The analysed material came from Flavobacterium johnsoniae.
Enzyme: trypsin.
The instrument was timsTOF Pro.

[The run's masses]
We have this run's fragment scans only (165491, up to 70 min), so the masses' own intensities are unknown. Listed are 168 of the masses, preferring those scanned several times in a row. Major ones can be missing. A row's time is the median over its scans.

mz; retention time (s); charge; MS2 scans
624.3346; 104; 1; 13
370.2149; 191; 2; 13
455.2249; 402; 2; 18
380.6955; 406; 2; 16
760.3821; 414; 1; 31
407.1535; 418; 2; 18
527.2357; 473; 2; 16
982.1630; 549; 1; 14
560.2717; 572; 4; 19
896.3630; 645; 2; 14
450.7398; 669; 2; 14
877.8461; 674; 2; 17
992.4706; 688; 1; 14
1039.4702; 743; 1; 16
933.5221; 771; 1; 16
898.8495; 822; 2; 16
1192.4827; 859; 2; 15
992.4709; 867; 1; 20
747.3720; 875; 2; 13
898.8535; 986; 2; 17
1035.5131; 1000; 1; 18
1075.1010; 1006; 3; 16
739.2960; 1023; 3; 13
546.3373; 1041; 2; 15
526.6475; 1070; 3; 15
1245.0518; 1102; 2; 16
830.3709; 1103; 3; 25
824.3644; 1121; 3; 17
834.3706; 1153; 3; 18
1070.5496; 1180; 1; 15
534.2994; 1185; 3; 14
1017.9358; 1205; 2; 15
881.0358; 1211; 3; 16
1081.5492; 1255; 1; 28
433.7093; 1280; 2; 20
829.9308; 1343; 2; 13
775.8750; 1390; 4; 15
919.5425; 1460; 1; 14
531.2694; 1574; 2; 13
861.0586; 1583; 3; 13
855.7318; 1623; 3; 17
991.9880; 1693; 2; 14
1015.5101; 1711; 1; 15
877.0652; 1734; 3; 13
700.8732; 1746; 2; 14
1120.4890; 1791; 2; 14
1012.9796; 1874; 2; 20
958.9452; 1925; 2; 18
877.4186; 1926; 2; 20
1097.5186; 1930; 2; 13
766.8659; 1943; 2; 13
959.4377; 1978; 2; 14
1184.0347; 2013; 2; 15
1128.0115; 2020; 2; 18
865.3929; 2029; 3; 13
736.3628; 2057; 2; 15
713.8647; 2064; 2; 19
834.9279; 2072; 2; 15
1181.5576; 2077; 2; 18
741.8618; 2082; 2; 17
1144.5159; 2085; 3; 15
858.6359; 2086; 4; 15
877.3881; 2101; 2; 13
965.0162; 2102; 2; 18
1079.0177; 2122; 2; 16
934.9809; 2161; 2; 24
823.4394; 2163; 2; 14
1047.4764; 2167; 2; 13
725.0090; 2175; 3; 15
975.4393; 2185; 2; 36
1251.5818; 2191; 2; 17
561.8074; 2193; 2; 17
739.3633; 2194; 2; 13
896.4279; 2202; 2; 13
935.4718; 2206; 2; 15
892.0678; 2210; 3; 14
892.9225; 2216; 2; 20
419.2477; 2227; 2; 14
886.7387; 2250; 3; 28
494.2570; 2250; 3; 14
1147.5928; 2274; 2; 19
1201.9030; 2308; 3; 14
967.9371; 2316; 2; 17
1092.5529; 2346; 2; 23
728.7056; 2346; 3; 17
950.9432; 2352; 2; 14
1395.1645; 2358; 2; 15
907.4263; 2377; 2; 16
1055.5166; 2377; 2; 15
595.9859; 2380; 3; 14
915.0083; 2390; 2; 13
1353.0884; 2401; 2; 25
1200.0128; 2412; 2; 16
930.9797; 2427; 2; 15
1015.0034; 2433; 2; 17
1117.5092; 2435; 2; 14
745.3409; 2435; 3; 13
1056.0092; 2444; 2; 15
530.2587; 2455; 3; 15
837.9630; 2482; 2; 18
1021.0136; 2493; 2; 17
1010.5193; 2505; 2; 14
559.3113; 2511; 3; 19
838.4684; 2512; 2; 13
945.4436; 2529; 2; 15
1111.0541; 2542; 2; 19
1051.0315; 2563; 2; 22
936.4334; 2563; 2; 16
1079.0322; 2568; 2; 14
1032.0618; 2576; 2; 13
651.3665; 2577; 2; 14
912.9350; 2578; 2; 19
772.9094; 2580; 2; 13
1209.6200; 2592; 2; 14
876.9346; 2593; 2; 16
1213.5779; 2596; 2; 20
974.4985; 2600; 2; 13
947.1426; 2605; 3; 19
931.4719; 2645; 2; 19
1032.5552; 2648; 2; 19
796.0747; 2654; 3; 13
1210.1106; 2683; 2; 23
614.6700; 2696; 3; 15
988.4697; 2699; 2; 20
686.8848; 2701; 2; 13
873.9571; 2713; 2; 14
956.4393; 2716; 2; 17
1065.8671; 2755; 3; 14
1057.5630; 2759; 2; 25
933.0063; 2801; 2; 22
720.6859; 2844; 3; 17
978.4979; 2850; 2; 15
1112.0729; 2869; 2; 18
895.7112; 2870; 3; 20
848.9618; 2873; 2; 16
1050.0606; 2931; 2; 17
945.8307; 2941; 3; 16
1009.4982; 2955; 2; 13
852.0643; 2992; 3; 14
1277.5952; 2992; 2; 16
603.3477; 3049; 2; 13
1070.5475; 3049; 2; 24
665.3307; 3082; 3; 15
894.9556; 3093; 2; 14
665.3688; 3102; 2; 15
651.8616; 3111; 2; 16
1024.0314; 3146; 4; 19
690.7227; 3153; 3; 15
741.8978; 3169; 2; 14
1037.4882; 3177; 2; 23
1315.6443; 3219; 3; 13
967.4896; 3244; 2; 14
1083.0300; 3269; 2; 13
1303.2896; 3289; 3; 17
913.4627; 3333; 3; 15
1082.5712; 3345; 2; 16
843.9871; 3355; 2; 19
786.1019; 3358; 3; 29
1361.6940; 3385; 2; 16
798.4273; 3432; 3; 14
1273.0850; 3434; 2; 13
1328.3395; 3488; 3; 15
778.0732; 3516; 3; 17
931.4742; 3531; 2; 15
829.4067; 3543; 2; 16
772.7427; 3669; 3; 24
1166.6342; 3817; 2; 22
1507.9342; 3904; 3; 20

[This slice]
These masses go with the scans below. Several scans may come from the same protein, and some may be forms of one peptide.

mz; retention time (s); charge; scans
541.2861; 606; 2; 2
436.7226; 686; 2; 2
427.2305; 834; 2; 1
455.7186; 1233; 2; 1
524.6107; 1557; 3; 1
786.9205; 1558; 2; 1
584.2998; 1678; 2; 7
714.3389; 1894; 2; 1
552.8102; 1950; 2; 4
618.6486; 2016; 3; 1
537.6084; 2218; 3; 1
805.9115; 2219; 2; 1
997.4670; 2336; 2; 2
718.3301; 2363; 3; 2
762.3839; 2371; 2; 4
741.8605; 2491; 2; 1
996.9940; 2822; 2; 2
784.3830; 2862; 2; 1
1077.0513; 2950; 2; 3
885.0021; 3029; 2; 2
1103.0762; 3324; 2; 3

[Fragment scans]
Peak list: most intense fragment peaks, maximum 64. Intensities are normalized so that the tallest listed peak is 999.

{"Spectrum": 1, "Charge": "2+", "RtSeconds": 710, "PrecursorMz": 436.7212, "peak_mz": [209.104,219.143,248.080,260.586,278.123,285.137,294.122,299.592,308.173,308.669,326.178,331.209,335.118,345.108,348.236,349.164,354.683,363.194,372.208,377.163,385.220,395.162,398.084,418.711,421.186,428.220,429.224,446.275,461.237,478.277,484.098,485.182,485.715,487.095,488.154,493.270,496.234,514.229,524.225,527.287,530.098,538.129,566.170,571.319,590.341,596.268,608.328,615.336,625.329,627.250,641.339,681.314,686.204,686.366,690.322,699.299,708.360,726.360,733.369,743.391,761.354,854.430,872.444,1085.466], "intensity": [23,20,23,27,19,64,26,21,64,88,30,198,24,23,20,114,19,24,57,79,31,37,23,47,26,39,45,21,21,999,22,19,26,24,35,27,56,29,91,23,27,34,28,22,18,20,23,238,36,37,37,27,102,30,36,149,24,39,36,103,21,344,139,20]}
Candidate sequences: {"EGAHFVGR": 0.99}
Peak identities: {"209.104": "internal AH", "285.137": "internal HF", "308.173": "y5++", "331.209": "y3", "372.208": "y7++", "377.163": "b4-H2O", "395.162": "b4", "478.277": "y4", "524.225": "b5-H2O", "615.336": "y5", "686.366": "y6", "726.360": "y7-NH3", "743.391": "y7"}

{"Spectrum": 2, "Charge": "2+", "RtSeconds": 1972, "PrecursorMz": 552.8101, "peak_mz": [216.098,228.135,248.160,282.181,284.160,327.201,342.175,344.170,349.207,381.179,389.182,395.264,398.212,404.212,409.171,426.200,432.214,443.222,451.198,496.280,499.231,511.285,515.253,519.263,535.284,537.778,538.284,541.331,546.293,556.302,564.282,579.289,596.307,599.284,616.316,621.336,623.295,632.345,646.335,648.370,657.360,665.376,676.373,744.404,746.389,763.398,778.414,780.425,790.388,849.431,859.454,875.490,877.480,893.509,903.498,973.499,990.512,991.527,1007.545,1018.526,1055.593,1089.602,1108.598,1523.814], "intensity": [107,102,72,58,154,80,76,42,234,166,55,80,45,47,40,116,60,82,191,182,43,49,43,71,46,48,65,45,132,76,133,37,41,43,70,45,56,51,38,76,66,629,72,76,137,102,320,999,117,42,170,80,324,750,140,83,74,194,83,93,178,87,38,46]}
Candidate sequences: {"INVITLGC(+57.02)SK": 0.99}
Peak identities: {"228.135": "b2", "327.201": "b3", "451.198": "y4", "541.331": "b5", "564.282": "y5", "778.414": "y7", "877.480": "y8", "991.527": "y9"}

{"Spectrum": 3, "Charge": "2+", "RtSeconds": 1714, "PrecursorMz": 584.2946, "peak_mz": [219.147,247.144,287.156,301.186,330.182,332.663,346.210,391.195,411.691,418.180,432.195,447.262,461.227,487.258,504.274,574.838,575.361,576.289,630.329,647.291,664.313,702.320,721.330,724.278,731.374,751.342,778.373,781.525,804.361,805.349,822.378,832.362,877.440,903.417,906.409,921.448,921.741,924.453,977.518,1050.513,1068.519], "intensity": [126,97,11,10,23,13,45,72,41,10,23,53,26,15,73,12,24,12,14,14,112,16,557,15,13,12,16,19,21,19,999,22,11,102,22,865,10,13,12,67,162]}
Candidate sequences: {"VFVTGC(+57.02)LSER": 0.99}
Peak identities: {"219.147": "a2", "247.144": "b2", "332.663": "y5++", "346.210": "b3", "391.195": "y3", "411.691": "y7++", "432.195": "internal TGC(+57.02)L", "447.262": "b4", "461.227": "y8++", "487.258": "y4-NH3", "504.274": "b5", "647.291": "y5-NH3", "664.313": "b6", "721.330": "y6", "804.361": "y7-H2O", "805.349": "y7-NH3", "822.378": "y7", "921.448": "y8", "1050.513": "y9-H2O", "1068.519": "y9"}

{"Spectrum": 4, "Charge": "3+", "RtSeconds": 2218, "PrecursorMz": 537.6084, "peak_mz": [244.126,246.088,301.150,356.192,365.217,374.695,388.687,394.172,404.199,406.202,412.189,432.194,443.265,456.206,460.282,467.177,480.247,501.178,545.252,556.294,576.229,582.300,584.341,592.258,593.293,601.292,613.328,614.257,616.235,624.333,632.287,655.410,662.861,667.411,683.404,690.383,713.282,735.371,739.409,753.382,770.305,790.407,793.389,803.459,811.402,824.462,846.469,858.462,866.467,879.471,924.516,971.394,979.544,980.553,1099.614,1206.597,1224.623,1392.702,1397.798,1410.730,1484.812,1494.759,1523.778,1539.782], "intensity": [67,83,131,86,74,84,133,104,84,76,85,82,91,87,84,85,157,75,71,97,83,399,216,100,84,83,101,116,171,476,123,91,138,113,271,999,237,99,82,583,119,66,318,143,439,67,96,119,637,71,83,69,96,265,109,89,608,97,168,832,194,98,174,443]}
Candidate sequences: {"AESVNMILEYADKK": 0.99}
Peak identities: {"301.150": "internal SVN", "432.194": "internal SVNM", "443.265": "y4-H2O", "614.257": "b6-H2O", "624.333": "y5", "735.371": "y6-H2O", "753.382": "y6", "866.467": "y7", "979.544": "y8", "1206.597": "y10-H2O", "1224.623": "y10", "1392.702": "y12-H2O", "1410.730": "y12", "1539.782": "y13"}

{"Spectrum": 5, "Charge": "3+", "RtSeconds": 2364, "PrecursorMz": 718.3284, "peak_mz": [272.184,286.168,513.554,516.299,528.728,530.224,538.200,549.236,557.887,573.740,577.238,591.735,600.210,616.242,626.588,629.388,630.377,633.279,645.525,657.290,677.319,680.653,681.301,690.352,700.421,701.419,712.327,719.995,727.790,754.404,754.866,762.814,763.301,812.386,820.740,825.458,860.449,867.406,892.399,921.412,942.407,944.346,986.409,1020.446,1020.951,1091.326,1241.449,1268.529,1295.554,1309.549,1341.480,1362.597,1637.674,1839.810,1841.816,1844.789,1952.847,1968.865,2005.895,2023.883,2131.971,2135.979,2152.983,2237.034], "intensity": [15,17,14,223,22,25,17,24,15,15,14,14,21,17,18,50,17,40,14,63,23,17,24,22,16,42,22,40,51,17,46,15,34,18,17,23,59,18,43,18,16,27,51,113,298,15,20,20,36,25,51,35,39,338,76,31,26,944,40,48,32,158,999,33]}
Candidate sequences: {"IAEGC(+57.02)DRPC(+57.02)SFC(+57.02)AIPLMR": 0.99}
Peak identities: {"516.299": "y4", "530.224": "b9++", "573.740": "b10++", "629.388": "y5", "700.421": "y6", "712.327": "precursor-H2O+++", "762.814": "b13++", "860.449": "y7", "1020.446": "y17++", "1637.674": "b14", "1839.810": "y15", "1968.865": "y16", "2152.983": "precursor"}

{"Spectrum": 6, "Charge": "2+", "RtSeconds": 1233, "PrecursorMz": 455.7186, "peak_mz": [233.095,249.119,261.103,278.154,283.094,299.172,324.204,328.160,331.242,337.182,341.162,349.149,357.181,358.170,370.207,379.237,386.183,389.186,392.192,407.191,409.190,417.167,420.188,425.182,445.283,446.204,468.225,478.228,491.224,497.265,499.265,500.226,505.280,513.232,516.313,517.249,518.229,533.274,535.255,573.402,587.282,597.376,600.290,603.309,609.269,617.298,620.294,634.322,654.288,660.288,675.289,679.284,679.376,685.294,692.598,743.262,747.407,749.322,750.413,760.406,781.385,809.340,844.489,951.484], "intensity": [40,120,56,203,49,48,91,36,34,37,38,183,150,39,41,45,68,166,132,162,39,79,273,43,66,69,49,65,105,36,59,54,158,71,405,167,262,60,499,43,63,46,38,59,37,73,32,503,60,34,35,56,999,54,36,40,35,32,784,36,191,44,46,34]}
Candidate sequences: {"EFVQEMK": 0.99}
Peak identities: {"249.119": "a2", "278.154": "y2", "358.170": "b3-H2O", "389.186": "y3-H2O", "407.191": "y3", "517.249": "y4-H2O", "518.229": "y4-NH3", "535.255": "y4", "617.298": "y5-NH3", "634.322": "y5", "781.385": "y6"}

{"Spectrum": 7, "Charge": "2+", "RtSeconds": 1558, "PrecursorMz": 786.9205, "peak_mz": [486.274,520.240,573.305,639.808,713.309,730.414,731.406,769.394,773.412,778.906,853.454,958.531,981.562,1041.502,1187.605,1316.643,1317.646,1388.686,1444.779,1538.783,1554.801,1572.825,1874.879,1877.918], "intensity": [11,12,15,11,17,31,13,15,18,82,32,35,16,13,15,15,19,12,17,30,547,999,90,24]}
Candidate sequences: {"ALGADYKHELLGER at M+1": 0.60}
Peak identities: {"853.454": "y7", "981.562": "y8"}

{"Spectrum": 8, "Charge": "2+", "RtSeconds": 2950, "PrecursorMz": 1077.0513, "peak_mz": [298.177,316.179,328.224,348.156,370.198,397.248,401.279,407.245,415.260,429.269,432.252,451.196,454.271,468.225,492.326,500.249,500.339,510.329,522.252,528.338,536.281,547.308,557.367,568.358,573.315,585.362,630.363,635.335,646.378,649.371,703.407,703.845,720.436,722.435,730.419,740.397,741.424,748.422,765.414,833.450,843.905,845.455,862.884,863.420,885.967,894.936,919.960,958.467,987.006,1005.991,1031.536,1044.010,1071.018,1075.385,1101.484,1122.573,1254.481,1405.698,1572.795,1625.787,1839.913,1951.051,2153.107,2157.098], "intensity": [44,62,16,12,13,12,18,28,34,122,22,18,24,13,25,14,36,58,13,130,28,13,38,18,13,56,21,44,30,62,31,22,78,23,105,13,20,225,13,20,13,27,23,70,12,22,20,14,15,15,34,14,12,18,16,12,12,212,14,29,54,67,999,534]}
Candidate sequences: {"TTLIVGYPGETQEDFEILK": 0.90}
Peak identities: {"298.177": "b3-H2O", "328.224": "internal TLI", "401.279": "a4", "429.269": "b4", "510.329": "b5-H2O", "528.338": "b5", "557.367": "a6", "585.362": "b6", "730.419": "b7-H2O", "748.422": "b7", "1031.536": "b10", "1122.573": "y9", "1405.698": "y12", "1625.787": "y14", "2153.107": "precursor"}

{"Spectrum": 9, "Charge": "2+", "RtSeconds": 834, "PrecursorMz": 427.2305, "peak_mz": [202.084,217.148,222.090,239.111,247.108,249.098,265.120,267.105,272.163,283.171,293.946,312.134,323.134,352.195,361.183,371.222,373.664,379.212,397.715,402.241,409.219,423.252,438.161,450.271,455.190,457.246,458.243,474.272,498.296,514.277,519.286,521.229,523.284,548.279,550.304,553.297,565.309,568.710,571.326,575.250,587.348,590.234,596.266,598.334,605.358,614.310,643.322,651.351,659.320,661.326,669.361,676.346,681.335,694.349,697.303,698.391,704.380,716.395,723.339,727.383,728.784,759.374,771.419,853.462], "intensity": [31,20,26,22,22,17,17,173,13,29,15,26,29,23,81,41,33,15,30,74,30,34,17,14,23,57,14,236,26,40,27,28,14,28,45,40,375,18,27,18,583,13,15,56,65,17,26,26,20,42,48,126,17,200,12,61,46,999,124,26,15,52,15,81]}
Candidate sequences: {"HELLGER": 0.99}
Peak identities: {"239.111": "a2", "249.098": "b2-H2O", "267.105": "b2", "352.195": "a3", "361.183": "y3", "457.246": "y4-NH3", "474.272": "y4", "550.304": "b5", "587.348": "y5", "661.326": "b6-H2O", "698.391": "y6-H2O", "716.395": "y6"}

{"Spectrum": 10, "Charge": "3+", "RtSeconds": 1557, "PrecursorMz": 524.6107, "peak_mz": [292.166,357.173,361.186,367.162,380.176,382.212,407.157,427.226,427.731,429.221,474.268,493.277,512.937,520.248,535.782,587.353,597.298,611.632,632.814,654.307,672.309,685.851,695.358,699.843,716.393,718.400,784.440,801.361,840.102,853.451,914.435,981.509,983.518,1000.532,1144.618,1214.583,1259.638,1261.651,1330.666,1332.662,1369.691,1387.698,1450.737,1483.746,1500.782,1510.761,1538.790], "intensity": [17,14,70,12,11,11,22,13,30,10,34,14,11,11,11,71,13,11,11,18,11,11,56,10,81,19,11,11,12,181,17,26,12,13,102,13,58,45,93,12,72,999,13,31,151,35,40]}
Relative to scan 9, the neutral mass is about 718.36 Da heavier. Shared peaks include that scan's y3, y4, y5 and y6.
Candidate sequences: {"ALGADYKHELLGER": 0.99}
Peak identities: {"292.166": "internal YK", "361.186": "y3", "407.157": "internal GADY", "427.226": "y7++", "474.268": "y4", "493.277": "internal HELL", "587.353": "y5", "716.393": "y6", "853.451": "y7", "1144.618": "y9", "1259.638": "y10", "1330.666": "y11", "1369.691": "y12-H2O", "1387.698": "y12", "1483.746": "y13-NH3", "1500.782": "y13"}

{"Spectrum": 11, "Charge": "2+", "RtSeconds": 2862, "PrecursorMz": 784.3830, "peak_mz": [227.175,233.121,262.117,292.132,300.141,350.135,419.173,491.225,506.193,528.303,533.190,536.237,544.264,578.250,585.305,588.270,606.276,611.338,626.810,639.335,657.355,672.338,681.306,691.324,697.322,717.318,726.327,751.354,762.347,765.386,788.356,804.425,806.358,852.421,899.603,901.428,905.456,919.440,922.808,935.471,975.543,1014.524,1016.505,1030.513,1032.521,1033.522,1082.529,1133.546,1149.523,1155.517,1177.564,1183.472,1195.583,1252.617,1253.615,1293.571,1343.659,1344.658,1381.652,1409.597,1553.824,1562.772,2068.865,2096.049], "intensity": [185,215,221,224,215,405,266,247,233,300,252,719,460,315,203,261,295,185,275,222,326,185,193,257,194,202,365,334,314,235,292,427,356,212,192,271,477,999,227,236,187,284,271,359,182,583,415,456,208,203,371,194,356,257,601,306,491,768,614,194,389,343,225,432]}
Candidate sequences: {"IIEATEFDLYGEPA": 0.99}
Peak identities: {"227.175": "b2", "350.135": "internal YGE", "528.303": "b5", "536.237": "y5", "639.335": "b6-H2O", "657.355": "b6", "804.425": "b7", "901.428": "b8-H2O", "919.440": "b8", "1014.524": "b9-H2O", "1032.521": "b9", "1177.564": "b10-H2O", "1195.583": "b10", "1252.617": "b11", "1381.652": "b12"}

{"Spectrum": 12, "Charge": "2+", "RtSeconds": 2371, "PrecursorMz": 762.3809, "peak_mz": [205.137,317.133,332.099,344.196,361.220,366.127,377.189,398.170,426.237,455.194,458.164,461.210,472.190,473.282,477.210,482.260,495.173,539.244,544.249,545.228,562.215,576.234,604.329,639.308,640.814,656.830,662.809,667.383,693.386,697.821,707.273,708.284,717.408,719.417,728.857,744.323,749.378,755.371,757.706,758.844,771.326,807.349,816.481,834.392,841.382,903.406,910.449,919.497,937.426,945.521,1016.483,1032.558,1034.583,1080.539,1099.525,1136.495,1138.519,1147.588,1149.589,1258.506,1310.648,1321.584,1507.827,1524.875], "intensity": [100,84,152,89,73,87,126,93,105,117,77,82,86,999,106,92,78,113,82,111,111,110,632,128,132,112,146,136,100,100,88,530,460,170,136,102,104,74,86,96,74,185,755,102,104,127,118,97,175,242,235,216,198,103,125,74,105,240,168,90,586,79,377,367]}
Candidate sequences: {"NVYDSEVLMGQLR": 0.99}
Peak identities: {"377.189": "b3", "473.282": "y4", "495.173": "internal YDSE", "562.215": "b5-NH3", "604.329": "y5", "708.284": "b6", "717.408": "y6", "807.349": "b7", "816.481": "y7", "903.406": "b8-NH3", "945.521": "y8", "1032.558": "y9", "1147.588": "y10", "1310.648": "y11"}

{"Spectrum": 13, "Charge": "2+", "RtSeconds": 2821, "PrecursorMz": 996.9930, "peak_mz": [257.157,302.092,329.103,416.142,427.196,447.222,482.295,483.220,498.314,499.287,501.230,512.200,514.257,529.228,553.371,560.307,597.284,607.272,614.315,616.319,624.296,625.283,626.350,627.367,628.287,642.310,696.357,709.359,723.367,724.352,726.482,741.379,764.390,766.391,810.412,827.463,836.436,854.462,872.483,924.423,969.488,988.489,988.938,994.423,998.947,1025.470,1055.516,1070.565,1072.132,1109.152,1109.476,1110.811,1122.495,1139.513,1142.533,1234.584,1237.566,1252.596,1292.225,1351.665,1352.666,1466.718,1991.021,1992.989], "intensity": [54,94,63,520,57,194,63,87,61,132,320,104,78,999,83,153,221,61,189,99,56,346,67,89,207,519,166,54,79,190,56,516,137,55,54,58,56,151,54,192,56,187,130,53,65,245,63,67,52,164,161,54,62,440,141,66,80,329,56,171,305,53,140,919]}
Candidate sequences: {"DEGNIIVINTC(+57.02)GFIDNAK": 0.99}
Peak identities: {"416.142": "b4", "447.222": "y4", "501.230": "a5", "512.200": "b5-NH3", "529.228": "b5", "560.307": "y5", "614.315": "a6", "624.296": "b6-H2O", "625.283": "b6-NH3", "642.310": "b6", "723.367": "b7-H2O", "724.352": "b7-NH3", "741.379": "b7", "764.390": "y7", "854.462": "b8", "924.423": "y8", "1025.470": "y9", "1122.495": "y10-NH3", "1139.513": "y10", "1234.584": "y11-H2O", "1252.596": "y11", "1351.665": "y12"}

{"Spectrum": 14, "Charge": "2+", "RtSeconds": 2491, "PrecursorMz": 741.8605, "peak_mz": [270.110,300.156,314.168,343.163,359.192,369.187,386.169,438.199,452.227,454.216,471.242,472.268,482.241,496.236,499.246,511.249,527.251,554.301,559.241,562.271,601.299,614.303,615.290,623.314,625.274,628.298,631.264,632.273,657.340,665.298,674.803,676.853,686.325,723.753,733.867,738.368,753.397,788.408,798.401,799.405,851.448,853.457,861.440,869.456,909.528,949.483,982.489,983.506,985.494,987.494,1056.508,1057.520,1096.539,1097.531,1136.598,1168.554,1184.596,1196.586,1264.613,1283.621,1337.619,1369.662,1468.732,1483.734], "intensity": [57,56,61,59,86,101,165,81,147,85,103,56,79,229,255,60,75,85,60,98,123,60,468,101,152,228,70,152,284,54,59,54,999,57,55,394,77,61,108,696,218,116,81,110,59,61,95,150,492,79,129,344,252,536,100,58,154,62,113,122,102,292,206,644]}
Against scan 4, the neutral mass is about 128.10 Da lighter. Moved by the same mass: that scan's y5 to 496.236 (y4 here), y6 to 625.274 (y5 here), y7 to 738.368 (y6 here), y8 to 851.448 (y7 here), y10 to 1096.539 (y9 here).
Candidate sequences: {"AESVNMILEYADK": 0.99}
Peak identities: {"270.110": "b3-H2O", "496.236": "y4", "625.274": "y5", "632.273": "b6", "738.368": "y6", "851.448": "y7", "982.489": "y8", "987.494": "b9", "1096.539": "y9", "1264.613": "y11-H2O"}
Apparently also in the isolation window: IGEQAWIAYYNR (2+, m/z 742.37): b3 300.156, y3 452.227, y4 615.290, y5 686.325, y6 799.405, b8 869.456, y7 985.494

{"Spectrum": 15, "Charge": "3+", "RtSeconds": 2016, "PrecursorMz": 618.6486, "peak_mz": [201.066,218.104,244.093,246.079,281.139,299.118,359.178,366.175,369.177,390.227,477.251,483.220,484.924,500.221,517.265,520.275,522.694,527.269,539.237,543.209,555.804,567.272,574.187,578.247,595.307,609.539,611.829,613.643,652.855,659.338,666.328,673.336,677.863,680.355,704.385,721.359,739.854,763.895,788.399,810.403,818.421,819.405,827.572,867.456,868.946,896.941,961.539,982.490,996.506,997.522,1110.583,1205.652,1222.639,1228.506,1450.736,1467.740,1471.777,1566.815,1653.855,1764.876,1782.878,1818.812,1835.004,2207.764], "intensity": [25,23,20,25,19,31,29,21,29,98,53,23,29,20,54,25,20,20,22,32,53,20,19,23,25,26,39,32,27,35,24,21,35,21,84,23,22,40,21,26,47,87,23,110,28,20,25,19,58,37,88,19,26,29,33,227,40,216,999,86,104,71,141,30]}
Against scan 4, this peptide measures about 243.12 Da heavier. Shifted by that mass: scan 4's y5 to 867.456 (y7 here), y6 to 996.506 (y8 here), y8 to 1222.639 (y10 here), y10 to 1467.740 (y12 here), y12 to 1653.855 (y14 here).
Candidate sequences: {"AESVNMILEYADKKDK": 0.99}
Peak identities: {"369.177": "b4-H2O", "390.227": "y3", "483.220": "b5-H2O", "611.829": "y10++", "704.385": "y6", "788.399": "b14-NH3++", "818.421": "y14-H2O++", "867.456": "y7", "996.506": "y8", "1205.652": "y10-NH3", "1222.639": "y10", "1450.736": "y12-NH3", "1467.740": "y12", "1566.815": "y13", "1653.855": "y14", "1764.876": "y15-H2O", "1782.878": "y15"}

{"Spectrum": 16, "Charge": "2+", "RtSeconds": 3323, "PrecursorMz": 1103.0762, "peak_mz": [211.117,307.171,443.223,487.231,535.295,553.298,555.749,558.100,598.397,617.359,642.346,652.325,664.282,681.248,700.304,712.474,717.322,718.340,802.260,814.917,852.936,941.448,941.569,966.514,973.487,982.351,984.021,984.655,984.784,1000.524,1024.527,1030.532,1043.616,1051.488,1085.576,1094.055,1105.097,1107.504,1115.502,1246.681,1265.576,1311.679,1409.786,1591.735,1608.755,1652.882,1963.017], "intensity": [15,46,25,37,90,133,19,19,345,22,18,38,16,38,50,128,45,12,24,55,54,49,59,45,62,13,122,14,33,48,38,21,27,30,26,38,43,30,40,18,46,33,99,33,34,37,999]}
Candidate sequences: {"EIPNVDQYFGTTELPQLLK": 0.90}
Peak identities: {"535.295": "b5-H2O", "553.298": "b5", "598.397": "y5", "717.322": "internal PNVDQY", "941.448": "b8-H2O", "941.569": "y8", "973.487": "y17-NH3++", "1094.055": "precursor-H2O++", "1246.681": "y11", "1409.786": "y12", "1652.882": "y14", "1963.017": "y17"}

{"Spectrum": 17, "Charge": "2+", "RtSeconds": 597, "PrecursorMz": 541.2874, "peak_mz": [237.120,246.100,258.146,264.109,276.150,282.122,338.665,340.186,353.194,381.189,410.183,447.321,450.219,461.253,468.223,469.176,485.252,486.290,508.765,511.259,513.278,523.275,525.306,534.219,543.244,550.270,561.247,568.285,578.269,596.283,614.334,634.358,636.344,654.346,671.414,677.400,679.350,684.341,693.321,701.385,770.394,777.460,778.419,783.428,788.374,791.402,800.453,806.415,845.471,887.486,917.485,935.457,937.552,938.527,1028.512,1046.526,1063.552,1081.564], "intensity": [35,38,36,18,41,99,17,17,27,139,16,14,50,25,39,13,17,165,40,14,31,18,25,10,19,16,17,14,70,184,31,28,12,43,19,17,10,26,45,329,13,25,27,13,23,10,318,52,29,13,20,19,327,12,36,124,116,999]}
Candidate sequences: {"GSHVSQPIEK": 0.99}
Peak identities: {"258.146": "y2-H2O", "264.109": "b3-H2O", "276.150": "y2", "282.122": "b3", "340.186": "internal PIE", "353.194": "a4", "381.189": "b4", "468.223": "b5", "486.290": "y4", "568.285": "a6", "578.269": "b6-H2O", "596.283": "b6", "693.321": "b7", "701.385": "y6", "778.419": "a8", "783.428": "y7-NH3", "800.453": "y7", "806.415": "b8", "935.457": "b9", "1081.564": "precursor"}

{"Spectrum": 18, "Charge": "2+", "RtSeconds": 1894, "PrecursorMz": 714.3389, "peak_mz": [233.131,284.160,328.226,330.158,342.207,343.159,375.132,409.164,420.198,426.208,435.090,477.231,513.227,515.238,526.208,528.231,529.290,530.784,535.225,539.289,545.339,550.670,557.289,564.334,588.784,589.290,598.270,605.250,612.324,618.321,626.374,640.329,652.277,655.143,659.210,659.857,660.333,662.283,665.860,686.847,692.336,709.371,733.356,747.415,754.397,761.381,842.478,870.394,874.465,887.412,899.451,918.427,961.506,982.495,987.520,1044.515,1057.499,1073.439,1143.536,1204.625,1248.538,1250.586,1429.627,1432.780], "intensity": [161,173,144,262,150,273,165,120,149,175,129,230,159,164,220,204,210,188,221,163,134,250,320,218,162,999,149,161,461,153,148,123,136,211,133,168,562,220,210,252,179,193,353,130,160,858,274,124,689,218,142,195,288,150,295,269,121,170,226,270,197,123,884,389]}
Candidate sequences: unassigned

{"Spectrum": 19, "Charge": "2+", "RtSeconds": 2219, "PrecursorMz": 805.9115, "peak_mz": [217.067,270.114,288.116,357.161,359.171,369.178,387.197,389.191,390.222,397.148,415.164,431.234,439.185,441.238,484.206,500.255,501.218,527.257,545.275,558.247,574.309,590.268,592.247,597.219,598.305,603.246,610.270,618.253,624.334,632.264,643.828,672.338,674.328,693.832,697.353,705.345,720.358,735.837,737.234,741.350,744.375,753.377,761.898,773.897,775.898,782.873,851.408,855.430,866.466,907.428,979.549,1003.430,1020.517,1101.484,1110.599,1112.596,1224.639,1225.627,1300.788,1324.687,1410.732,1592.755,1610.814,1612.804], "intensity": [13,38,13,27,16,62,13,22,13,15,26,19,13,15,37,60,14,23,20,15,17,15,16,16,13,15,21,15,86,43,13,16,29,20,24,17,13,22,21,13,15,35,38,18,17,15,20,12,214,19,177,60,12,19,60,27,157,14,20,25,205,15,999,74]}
The same neutral mass as scan 4, at another charge and at about the same time. Shared peaks include that scan's y5, y6, y7, y8, y10 and y12.
Candidate sequences: {"AESVNMILEYADKK": 0.99}
Peak identities: {"288.116": "b3", "369.178": "b4-H2O", "484.206": "b5-NH3", "624.334": "y5", "632.264": "b6", "697.353": "y12-NH3++", "753.377": "y6", "866.466": "y7", "979.549": "y8", "1110.599": "y9", "1224.639": "y10", "1410.732": "y12", "1610.814": "precursor"}

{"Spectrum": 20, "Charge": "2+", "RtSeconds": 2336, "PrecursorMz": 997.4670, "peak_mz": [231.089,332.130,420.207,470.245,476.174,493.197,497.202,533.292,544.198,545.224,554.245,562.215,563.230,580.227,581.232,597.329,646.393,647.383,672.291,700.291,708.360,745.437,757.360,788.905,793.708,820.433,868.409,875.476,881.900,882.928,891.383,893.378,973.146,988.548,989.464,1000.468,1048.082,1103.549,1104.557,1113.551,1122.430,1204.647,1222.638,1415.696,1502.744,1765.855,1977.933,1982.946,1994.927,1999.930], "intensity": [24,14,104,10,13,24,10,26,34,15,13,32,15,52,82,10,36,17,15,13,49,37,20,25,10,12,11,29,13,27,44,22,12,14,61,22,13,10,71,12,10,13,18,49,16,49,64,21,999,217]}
Candidate sequences: {"TEFDSPDVDNEVLIDASK": 0.90}
Peak identities: {"420.207": "y4", "493.197": "b4", "533.292": "y5", "562.215": "b5-H2O", "580.227": "b5", "745.437": "y7", "891.383": "b8", "988.548": "y9", "1103.549": "y10"}

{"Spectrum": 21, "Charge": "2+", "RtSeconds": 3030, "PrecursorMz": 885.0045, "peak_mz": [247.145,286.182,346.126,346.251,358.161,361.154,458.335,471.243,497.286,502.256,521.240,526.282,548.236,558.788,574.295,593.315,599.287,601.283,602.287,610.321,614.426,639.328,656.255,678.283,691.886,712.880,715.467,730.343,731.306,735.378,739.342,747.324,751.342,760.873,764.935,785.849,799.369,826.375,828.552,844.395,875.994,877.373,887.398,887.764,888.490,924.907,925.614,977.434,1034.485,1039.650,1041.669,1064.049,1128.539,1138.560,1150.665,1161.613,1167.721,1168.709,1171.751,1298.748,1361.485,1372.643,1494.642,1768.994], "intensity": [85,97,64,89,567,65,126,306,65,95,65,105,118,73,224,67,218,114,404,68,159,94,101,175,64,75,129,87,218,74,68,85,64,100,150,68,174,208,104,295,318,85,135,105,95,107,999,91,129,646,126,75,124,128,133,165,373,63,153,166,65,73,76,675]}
Candidate sequences: {"IEDLMQNPITGVIVVK": 0.99}
Peak identities: {"358.161": "b3", "458.335": "y4", "471.243": "b4", "574.295": "a5", "602.287": "b5", "614.426": "y6", "715.467": "y7", "730.343": "b6", "826.375": "b7-H2O", "828.552": "y8", "844.395": "b7", "875.994": "precursor-H2O++", "925.614": "y9", "1039.650": "y10", "1138.560": "b10-NH3", "1150.665": "y11-NH3", "1167.721": "y11", "1298.748": "y12", "1768.994": "precursor"}

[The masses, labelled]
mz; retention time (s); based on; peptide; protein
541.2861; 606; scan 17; GSHVSQPIEK; rimO
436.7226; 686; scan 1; EGAHFVGR; rimO
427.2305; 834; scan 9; HELLGER; rimO
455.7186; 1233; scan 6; EFVQEMK; rimO
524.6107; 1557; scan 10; ALGADYKHELLGER; rimO
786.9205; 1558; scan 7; ALGADYKHELLGER at M+1 (uncertain); rimO, if the peptide is right
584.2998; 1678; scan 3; VFVTGC(+57.02)LSER; rimO
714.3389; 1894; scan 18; not assigned; -
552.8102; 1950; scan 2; INVITLGC(+57.02)SK; rimO
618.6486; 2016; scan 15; AESVNMILEYADKKDK; rimO
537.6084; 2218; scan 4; AESVNMILEYADKK; rimO
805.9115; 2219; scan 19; AESVNMILEYADKK; rimO
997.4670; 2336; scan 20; TEFDSPDVDNEVLIDASK; rimO
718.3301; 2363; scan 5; IAEGC(+57.02)DRPC(+57.02)SFC(+57.02)AIPLMR; rimO
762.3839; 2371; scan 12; NVYDSEVLMGQLR; rimO
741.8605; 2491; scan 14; AESVNMILEYADK; rimO
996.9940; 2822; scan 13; DEGNIIVINTC(+57.02)GFIDNAK; rimO
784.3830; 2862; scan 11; IIEATEFDLYGEPA; rimO
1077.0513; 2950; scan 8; TTLIVGYPGETQEDFEILK; rimO
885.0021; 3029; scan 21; IEDLMQNPITGVIVVK; Pyrrolo-quinoline quinone repeat domain-containing protein (A0A1J7CTZ3)
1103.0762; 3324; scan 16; EIPNVDQYFGTTELPQLLK; rimO

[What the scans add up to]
- Scans 1, 2, 3, 4, 5, 6, 8, 9, 10, 11, 12, 13, 14, 15, 16, 17, 19 and 20: 17 peptides of Ribosomal protein uS12 methylthiotransferase RimO (rimO, A5FA30). These scans cover residues 11-33, 47-80, 86-95, 103-135, 148-175, 297-322, 386-411 and 424-437 of its 437 residues. Scan 7 may belong here too.